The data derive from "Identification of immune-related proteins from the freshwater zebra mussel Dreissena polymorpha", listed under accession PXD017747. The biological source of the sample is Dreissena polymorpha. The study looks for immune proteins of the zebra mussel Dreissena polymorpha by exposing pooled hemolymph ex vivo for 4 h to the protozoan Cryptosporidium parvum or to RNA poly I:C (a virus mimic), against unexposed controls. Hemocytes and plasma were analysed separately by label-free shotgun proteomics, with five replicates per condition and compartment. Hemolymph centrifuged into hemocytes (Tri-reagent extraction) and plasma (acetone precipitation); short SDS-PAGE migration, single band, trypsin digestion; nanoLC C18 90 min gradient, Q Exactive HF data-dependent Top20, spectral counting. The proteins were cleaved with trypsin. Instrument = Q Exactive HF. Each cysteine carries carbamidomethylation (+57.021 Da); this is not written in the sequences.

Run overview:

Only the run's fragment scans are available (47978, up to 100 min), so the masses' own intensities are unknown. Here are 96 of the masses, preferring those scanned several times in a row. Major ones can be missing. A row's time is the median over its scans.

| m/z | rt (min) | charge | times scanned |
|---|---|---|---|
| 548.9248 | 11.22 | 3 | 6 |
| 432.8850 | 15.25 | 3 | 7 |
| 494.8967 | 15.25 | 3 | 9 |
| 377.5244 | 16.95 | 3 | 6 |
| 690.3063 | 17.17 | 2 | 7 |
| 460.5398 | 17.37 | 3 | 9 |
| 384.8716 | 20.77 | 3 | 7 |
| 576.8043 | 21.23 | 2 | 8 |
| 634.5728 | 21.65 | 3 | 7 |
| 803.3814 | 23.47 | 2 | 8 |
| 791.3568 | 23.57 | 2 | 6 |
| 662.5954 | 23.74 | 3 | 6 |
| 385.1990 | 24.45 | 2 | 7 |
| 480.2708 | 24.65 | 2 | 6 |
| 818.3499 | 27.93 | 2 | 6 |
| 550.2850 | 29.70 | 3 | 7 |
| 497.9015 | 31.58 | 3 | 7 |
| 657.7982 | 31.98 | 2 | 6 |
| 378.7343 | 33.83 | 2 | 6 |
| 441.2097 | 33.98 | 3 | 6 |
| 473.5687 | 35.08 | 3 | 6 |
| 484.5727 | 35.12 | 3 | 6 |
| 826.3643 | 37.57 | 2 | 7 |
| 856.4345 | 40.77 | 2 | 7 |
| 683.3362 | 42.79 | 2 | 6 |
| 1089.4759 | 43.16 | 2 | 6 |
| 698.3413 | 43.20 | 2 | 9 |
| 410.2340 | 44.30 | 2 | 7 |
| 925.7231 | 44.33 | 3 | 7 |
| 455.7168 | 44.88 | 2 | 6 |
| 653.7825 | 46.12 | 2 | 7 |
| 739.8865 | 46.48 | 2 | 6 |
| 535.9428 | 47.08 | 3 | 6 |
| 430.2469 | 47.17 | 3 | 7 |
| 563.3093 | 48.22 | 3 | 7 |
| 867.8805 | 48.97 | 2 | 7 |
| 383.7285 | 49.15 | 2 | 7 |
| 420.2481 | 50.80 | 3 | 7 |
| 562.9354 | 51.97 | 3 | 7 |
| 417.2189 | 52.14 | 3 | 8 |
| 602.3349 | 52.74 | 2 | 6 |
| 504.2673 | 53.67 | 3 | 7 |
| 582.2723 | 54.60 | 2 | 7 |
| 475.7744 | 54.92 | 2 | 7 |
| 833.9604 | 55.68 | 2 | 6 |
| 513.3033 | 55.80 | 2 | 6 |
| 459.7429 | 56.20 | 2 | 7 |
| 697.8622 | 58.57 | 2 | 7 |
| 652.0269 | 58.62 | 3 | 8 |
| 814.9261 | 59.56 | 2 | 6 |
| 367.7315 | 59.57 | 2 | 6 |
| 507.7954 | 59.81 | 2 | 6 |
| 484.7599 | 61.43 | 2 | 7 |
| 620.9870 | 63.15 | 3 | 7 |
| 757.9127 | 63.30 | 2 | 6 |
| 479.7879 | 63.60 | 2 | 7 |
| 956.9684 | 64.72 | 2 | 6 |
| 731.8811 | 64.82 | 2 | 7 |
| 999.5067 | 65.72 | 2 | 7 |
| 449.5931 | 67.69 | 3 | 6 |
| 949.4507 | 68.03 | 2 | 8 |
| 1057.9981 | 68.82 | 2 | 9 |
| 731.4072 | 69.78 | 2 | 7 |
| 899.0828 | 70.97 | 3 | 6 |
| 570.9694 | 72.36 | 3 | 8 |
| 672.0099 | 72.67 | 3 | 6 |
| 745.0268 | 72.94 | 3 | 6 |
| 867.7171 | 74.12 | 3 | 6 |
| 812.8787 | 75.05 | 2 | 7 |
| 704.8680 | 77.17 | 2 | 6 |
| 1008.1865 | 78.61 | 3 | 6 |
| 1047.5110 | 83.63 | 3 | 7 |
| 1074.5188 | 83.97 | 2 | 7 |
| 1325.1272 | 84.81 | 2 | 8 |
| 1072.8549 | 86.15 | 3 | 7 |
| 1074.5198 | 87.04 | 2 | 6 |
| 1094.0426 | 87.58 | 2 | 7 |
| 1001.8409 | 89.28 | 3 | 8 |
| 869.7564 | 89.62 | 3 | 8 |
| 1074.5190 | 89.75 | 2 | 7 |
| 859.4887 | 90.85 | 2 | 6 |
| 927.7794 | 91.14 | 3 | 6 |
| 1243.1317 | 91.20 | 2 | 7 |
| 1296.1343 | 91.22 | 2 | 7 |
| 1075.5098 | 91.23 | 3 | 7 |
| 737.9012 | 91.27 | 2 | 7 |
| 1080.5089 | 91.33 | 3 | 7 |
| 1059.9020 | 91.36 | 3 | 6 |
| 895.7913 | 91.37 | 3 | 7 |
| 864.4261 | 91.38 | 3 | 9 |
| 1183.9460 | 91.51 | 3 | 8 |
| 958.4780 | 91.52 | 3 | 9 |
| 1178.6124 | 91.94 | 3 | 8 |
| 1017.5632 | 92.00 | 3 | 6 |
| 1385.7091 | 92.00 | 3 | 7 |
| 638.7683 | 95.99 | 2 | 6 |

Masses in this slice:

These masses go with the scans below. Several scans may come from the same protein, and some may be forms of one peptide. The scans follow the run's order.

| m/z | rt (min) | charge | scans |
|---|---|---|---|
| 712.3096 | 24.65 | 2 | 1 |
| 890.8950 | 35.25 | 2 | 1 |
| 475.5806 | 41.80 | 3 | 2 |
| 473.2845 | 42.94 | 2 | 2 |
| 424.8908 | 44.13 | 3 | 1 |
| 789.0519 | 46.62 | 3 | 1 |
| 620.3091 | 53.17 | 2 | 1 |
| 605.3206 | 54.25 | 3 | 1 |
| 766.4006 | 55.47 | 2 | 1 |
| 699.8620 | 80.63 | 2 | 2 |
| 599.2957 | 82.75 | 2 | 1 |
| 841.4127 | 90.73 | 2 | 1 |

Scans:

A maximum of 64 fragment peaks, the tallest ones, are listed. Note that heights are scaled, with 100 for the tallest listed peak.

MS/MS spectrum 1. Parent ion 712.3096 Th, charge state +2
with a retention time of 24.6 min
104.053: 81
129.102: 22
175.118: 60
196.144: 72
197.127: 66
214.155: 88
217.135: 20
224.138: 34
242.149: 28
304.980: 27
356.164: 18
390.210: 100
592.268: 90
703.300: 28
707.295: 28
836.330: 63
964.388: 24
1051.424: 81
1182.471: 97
Hits:
1. QLMSQEDSDSQR: 99%
Source protein: Uncharacterized protein (DPMN_083588, A0A9D3Y9L5)
What each peak is:
* 104.053 = M immonium
* 175.118 = y1
* 214.155 = a2
* 224.138 = b2-H2O
* 242.149 = b2
* 356.164 = b3-NH3
* 390.210 = y3
* 592.268 = y5
* 703.300 = parent-H2O++
* 707.295 = y6
* 836.330 = y7
* 964.388 = y8
* 1051.424 = y9
* 1182.471 = y10

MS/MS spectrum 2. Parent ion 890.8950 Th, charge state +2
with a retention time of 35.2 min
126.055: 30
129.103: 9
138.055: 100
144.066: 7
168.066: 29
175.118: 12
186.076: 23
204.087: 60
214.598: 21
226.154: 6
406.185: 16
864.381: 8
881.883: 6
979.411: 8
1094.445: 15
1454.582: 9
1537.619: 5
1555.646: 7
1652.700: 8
Hits:
1. KPTSCIDDETLDCAR: 99%
Source protein: C1q domain-containing protein (DPMN_070032, A0A9D3Z4C8)
What each peak is:
* 175.118 = y1
* 226.154 = b2
* 406.185 = y3
* 864.381 = y7
* 881.883 = parent-H2O++
* 979.411 = y8
* 1094.445 = y9
* 1454.582 = y12
* 1537.619 = y13-H2O

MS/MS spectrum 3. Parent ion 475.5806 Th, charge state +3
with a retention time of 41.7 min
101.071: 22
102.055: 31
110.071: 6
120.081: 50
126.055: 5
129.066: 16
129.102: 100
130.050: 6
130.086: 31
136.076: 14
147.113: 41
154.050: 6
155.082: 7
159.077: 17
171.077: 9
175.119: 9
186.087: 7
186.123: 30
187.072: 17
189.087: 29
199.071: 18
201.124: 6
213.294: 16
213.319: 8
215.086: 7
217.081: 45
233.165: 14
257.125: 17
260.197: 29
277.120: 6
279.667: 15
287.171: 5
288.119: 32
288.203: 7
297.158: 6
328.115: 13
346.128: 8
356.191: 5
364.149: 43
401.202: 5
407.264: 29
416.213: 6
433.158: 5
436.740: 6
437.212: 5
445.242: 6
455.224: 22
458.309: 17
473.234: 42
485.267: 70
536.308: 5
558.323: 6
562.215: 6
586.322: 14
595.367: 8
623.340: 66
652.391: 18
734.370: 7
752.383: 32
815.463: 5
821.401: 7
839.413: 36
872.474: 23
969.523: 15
Hits:
1. GKTGEISESEFIK: 99%
Source protein: EF-hand domain-containing protein (DPMN_065613, A0A9D3YSH6)
What each peak is:
* 102.055 = E immonium
* 120.081 = F immonium
* 129.102 = y1-H2O
* 130.086 = y1-NH3
* 147.113 = y1
* 186.123 = b2
* 260.197 = y2
* 287.171 = b3
* 288.119 = internal-TGE
* 328.115 = internal-ESE-H2O
* 346.128 = internal-ESE
* 364.149 = internal-SEF
* 401.202 = internal-TGEI
* 407.264 = y3
* 416.213 = internal-KTGE
* 433.158 = internal-SESE
* 445.242 = a5
* 455.224 = b5-H2O
* 473.234 = b5
* 536.308 = y4
* 558.323 = a6
* 586.322 = b6
* 623.340 = y5
* 734.370 = y6-H2O
* 752.383 = y6
* 821.401 = y7-H2O
* 839.413 = y7
Probable second peptide in the scan: AGQVVPGYGHAVLR/3 at m/z 475.27, with b2 129.066, y1 175.119, b3 257.125, y2 288.203, b4 356.191, y4 458.309, y5 595.367, y6 652.391, y8 872.474, y9 969.523

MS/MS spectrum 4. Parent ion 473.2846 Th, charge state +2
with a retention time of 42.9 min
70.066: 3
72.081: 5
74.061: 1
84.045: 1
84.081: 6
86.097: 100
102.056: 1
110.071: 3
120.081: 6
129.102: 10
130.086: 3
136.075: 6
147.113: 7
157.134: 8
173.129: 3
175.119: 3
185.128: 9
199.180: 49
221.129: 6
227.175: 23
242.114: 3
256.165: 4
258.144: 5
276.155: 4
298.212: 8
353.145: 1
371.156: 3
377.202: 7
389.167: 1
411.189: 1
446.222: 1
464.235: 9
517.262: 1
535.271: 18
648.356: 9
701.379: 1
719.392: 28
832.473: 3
Hits:
1. LLAIASTEK: 99%
Source protein: Uncharacterized protein (DPMN_083588, A0A9D3Y9L5)
What each peak is:
* 74.061 = T immonium
* 84.045 = E-H2O immonium
* 84.081 = K-NH3 immonium
* 86.097 = L/I immonium
* 102.056 = E immonium
* 129.102 = y1-H2O
* 130.086 = y1-NH3
* 147.113 = y1
* 157.134 = internal-LA-CO
* 185.128 = internal-LA
* 199.180 = a2
* 227.175 = b2
* 256.165 = internal-AIA
* 258.144 = y2-H2O
* 276.155 = y2
* 298.212 = b3
* 377.202 = y3
* 389.167 = internal-ASTE
* 446.222 = y4-H2O
* 464.235 = y4
* 517.262 = y5-H2O
* 535.271 = y5
* 648.356 = y6
* 701.379 = y7-H2O
* 719.392 = y7
* 832.473 = y8

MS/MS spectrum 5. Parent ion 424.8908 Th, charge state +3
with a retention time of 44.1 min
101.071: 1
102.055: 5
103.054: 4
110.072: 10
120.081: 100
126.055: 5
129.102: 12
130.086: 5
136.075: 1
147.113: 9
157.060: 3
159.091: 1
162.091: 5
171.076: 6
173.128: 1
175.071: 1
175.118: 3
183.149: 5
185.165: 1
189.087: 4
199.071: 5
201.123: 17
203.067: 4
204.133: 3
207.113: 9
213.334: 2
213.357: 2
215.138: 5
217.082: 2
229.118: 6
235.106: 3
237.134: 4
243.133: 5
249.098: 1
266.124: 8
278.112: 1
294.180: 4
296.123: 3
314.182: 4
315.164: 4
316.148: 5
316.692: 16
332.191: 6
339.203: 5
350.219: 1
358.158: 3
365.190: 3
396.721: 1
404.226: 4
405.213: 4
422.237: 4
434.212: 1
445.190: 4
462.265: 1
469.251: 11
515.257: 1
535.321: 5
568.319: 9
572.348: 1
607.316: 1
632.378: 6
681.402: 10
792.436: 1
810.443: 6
Hits:
1. FSDLEIVHQGK: 99%
Source protein: a variant or close relative of C1q domain-containing protein (DPMN_190397, A0A9D4DU40)
What each peak is:
* 101.071 = Q immonium
* 102.055 = E immonium
* 110.072 = H immonium
* 120.081 = F immonium
* 129.102 = y1-H2O
* 130.086 = y1-NH3
* 147.113 = y1
* 175.071 = internal-SD-CO
* 201.123 = internal-DL-CO
* 203.067 = internal-SD
* 204.133 = y2
* 207.113 = a2
* 215.138 = internal-LE-CO
* 229.118 = internal-DL
* 235.106 = b2
* 237.134 = internal-VH
* 243.133 = internal-LE
* 266.124 = internal-HQ
* 314.182 = y3-H2O
* 315.164 = y3-NH3
* 316.148 = internal-SDL
* 332.191 = y3
* 350.219 = internal-IVH
* 358.158 = internal-DLE
* 365.190 = internal-VHQ
* 396.721 = y7-H2O++
* 445.190 = internal-SDLE
* 462.265 = y8++
* 469.251 = y4
* 568.319 = y5
* 681.402 = y6
* 792.436 = y7-H2O
* 810.443 = y7

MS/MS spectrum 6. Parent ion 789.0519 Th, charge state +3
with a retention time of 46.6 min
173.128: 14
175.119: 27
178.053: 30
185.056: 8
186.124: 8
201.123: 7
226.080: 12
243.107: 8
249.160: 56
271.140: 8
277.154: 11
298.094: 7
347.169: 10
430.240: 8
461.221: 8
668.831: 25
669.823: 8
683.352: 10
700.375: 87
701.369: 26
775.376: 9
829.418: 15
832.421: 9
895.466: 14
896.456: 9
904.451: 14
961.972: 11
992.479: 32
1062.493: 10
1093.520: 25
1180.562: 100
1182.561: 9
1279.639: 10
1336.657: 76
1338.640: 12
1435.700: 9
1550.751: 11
Hits: no reliable match

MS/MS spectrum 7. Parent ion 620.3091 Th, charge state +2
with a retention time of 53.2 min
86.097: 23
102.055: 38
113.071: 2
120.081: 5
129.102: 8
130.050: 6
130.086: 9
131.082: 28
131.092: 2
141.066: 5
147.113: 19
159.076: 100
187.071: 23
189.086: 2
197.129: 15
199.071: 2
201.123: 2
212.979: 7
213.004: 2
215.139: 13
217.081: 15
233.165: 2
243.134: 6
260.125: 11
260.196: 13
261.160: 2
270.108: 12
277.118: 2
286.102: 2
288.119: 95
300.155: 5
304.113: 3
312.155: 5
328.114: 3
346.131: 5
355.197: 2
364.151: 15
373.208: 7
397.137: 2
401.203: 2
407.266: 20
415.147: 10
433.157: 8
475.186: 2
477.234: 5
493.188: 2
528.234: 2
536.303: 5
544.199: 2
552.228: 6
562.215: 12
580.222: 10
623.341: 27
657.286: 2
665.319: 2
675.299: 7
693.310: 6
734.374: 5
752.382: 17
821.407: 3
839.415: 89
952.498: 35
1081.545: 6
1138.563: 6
Against scan 3, the neutral mass is about 185.12 Da lighter. Shared peaks include that scan's y1, y2, y3, y4, y5, y6 and y7. Shifted by that mass: scan 3's b5 to 288.119 (b3 here), b6 to 401.203 (b4 here).
Hits:
1. TGEISESEFIK: 99%
Source protein: EF-hand domain-containing protein (DPMN_065613, A0A9D3YSH6)
What each peak is:
* 86.097 = L/I immonium
* 102.055 = E immonium
* 120.081 = F immonium
* 129.102 = y1-H2O
* 130.086 = y1-NH3
* 131.082 = a2
* 131.092 = y1-NH3 iso1
* 141.066 = b2-H2O
* 147.113 = y1
* 159.076 = b2
* 187.071 = internal-GE
* 189.086 = internal-SE-CO
* 199.071 = internal-SE-H2O
* 201.123 = internal-IS
* 215.139 = internal-EI-CO
* 217.081 = internal-SE
* 233.165 = internal-FI-CO
* 243.134 = internal-EI
* 260.125 = a3
* 260.196 = y2
* 261.160 = internal-FI
* 270.108 = b3-H2O
* 277.118 = internal-EF
* 286.102 = internal-SES-H2O
* 288.119 = b3
* 300.155 = internal-GEI
* 304.113 = internal-SES
* 364.151 = internal-SEF
* 373.208 = a4
* 401.203 = b4
* 407.266 = y3
* 433.157 = internal-SESE
* 477.234 = internal-SEFI
* 536.303 = y4
* 623.341 = y5
* 734.374 = y6-H2O
* 752.382 = y6
* 821.407 = y7-H2O
* 839.415 = y7
* 952.498 = y8
* 1081.545 = y9
* 1138.563 = y10

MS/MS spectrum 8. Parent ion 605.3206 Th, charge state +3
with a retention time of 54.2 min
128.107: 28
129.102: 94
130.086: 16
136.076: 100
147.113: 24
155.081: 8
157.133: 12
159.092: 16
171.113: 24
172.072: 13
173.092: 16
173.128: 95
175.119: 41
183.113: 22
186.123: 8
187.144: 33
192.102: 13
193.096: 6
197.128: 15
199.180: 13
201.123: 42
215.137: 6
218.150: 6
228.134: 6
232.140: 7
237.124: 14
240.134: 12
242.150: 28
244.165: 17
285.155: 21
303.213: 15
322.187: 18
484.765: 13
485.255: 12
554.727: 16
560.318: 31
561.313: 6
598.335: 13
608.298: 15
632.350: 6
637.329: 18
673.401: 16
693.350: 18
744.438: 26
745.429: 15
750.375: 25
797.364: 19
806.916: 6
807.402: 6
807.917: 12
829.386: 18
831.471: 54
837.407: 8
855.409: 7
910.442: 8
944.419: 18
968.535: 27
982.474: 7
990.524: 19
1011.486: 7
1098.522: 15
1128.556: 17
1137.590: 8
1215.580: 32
Hits:
1. VTINGLSCHSAISQLGR as its M+1 isotope: 99%
Source protein: Uncharacterized protein (DPMN_001314, A0A9D4MH27)
What each peak is:
* 173.128 = a2
* 175.119 = y1
* 183.113 = b2-H2O
* 201.123 = b2
* 232.140 = y2
* 285.155 = internal-ING
* 484.765 = y9++
* 560.318 = y5
* 608.298 = y11++
* 673.401 = y6
* 693.350 = y13++
* 744.438 = y7
* 750.375 = y14++
* 806.916 = y15++
* 831.471 = y8
* 968.535 = y9
* 982.474 = b9
* 1128.556 = y10
* 1215.580 = y11

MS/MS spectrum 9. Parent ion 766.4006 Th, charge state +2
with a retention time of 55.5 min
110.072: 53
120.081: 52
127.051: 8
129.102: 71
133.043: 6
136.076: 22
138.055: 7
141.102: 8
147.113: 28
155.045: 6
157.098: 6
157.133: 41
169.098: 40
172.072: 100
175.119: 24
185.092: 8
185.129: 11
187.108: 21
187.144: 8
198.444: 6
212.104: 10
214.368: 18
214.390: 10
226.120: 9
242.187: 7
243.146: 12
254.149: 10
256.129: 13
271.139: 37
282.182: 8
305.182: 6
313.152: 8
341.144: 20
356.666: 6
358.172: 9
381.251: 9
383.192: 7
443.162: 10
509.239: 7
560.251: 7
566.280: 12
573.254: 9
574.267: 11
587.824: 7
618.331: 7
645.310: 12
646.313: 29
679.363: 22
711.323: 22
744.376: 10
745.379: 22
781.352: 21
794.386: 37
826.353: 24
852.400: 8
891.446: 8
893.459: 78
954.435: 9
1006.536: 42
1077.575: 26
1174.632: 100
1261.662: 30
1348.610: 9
Hits:
1. GNVSPAIVDLSSSSAK: 99%
Source protein: Uncharacterized protein (DPMN_143844, A0A9D4GEB5)
What each peak is:
* 129.102 = y1-H2O
* 141.102 = internal-PA-CO
* 147.113 = y1
* 155.045 = b2-NH3
* 157.098 = internal-SP-CO
* 157.133 = internal-AI-CO
* 169.098 = internal-PA
* 172.072 = b2
* 185.092 = internal-SP
* 185.129 = internal-AI
* 187.108 = internal-VS
* 243.146 = a3
* 256.129 = internal-SPA
* 271.139 = b3
* 282.182 = internal-PAI
* 305.182 = y3
* 341.144 = b4-NH3
* 358.172 = b4
* 381.251 = internal-PAIV
* 509.239 = b6-NH3
* 566.280 = y6
* 587.824 = y12++
* 679.363 = y7
* 794.386 = y8
* 893.459 = y9
* 1006.536 = y10
* 1077.575 = y11
* 1174.632 = y12
* 1261.662 = y13

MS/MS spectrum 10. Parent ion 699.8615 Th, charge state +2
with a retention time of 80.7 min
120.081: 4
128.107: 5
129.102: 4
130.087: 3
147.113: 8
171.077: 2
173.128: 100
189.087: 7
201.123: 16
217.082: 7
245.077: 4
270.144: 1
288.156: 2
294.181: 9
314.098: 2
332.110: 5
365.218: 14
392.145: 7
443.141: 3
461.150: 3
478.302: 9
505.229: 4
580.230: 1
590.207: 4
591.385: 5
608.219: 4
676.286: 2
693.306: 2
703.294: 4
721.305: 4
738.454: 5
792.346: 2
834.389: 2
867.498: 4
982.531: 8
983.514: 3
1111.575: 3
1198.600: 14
Hits:
1. SISEDEFLIAFK: 99%
Source protein: EF-hand domain-containing protein (DPMN_065613, A0A9D3YSH6)
What each peak is:
* 120.081 = F immonium
* 129.102 = y1-H2O
* 130.087 = y1-NH3
* 147.113 = y1
* 173.128 = a2
* 189.087 = internal-SE-CO
* 201.123 = b2
* 217.082 = internal-SE
* 245.077 = internal-ED
* 270.144 = b3-H2O
* 288.156 = b3
* 294.181 = y2
* 314.098 = internal-SED-H2O
* 332.110 = internal-SED
* 365.218 = y3
* 392.145 = internal-DEF
* 461.150 = internal-SEDE
* 478.302 = y4
* 505.229 = internal-DEFL
* 591.385 = y5
* 738.454 = y6
* 867.498 = y7
* 982.531 = y8
* 1111.575 = y9
* 1198.600 = y10

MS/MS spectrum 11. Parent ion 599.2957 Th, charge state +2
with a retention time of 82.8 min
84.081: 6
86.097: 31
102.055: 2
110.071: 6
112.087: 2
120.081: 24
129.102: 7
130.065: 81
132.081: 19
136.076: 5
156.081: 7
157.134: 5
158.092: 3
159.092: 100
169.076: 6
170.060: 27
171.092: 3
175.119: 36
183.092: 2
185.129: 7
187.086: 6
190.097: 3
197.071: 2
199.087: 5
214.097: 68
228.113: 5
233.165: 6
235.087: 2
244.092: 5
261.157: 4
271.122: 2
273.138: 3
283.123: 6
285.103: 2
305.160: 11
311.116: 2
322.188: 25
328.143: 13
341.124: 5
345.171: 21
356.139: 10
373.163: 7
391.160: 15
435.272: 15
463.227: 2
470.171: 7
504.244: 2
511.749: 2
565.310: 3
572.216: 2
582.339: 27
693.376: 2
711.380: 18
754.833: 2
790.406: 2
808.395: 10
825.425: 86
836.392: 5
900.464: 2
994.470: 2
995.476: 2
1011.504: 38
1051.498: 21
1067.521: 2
Hits:
1. WWNEFIFR: 99%
Source protein: EF-hand domain-containing protein (DPMN_065613, A0A9D3YSH6)
What each peak is:
* 86.097 = L/I immonium
* 102.055 = E immonium
* 112.087 = R-NH3 immonium
* 120.081 = F immonium
* 158.092 = y1-NH3
* 159.092 = W immonium
* 175.119 = y1
* 244.092 = internal-NE
* 305.160 = y2-NH3
* 322.188 = y2
* 345.171 = a2
* 373.163 = b2
* 391.160 = internal-NEF
* 435.272 = y3
* 504.244 = internal-NEFI
* 565.310 = y4-NH3
* 582.339 = y4
* 693.376 = y5-H2O
* 711.380 = y5
* 808.395 = y6-NH3
* 825.425 = y6
* 994.470 = y7-NH3
* 995.476 = y7-NH3 iso1
* 1011.504 = y7

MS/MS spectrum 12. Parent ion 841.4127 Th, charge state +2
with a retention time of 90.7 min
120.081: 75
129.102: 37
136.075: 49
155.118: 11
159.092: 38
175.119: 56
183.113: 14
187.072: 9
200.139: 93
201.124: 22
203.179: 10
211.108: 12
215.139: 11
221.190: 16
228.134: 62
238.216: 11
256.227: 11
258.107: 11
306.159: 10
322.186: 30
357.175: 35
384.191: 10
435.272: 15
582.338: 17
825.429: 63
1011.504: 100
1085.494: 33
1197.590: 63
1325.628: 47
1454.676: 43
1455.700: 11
Compared with scan 11, the neutral mass is about 484.23 Da heavier. Recurring here: scan 11's y1, y2, y3, y4, y6 and y7.
Hits:
1. NLEQWWNEFIFR: 99%
Source protein: EF-hand domain-containing protein (DPMN_065613, A0A9D3YSH6)
What each peak is:
* 120.081 = F immonium
* 159.092 = W immonium
* 175.119 = y1
* 200.139 = a2
* 211.108 = b2-NH3
* 228.134 = b2
* 258.107 = internal-EQ
* 322.186 = y2
* 357.175 = b3
* 435.272 = y3
* 582.338 = y4
* 825.429 = y6
* 1011.504 = y7
* 1197.590 = y8
* 1325.628 = y9
* 1454.676 = y10

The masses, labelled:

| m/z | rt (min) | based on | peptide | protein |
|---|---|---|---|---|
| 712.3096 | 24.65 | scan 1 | QLMSQEDSDSQR | Uncharacterized protein (A0A9D3Y9L5) |
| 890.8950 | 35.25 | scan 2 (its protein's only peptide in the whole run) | KPTSCIDDETLDCAR | C1q domain-containing protein (A0A9D3Z4C8) (rests on one peptide) |
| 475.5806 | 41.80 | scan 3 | GKTGEISESEFIK | EF-hand domain-containing protein (A0A9D3YSH6) |
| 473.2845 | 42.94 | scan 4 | LLAIASTEK | Uncharacterized protein (A0A9D3Y9L5) |
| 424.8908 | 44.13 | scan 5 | FSDLEIVHQGK | a variant or close relative of C1q domain-containing protein (A0A9D4DU40) |
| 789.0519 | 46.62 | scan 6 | unlabelled | - |
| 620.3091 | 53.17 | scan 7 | TGEISESEFIK | EF-hand domain-containing protein (A0A9D3YSH6) |
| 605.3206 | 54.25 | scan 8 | VTINGLSCHSAISQLGR as its M+1 isotope | Uncharacterized protein (A0A9D4MH27) |
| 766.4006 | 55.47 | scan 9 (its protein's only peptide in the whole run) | GNVSPAIVDLSSSSAK | Uncharacterized protein (A0A9D4GEB5) (rests on one peptide) |
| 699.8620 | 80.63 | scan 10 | SISEDEFLIAFK | EF-hand domain-containing protein (A0A9D3YSH6) |
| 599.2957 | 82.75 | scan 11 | WWNEFIFR | EF-hand domain-containing protein (A0A9D3YSH6) |
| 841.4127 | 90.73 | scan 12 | NLEQWWNEFIFR | EF-hand domain-containing protein (A0A9D3YSH6) |

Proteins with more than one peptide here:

- Scans 1 and 4: 2 peptides of Uncharacterized protein (DPMN_083588, A0A9D3Y9L5). These scans cover residues 4-15 and 48-56 of its 87 residues.
- Scans 3, 7, 10, 11 and 12: 5 peptides of EF-hand domain-containing protein (DPMN_065613, A0A9D3YSH6). These scans cover residues 54-78 and 113-124 of its 180 residues.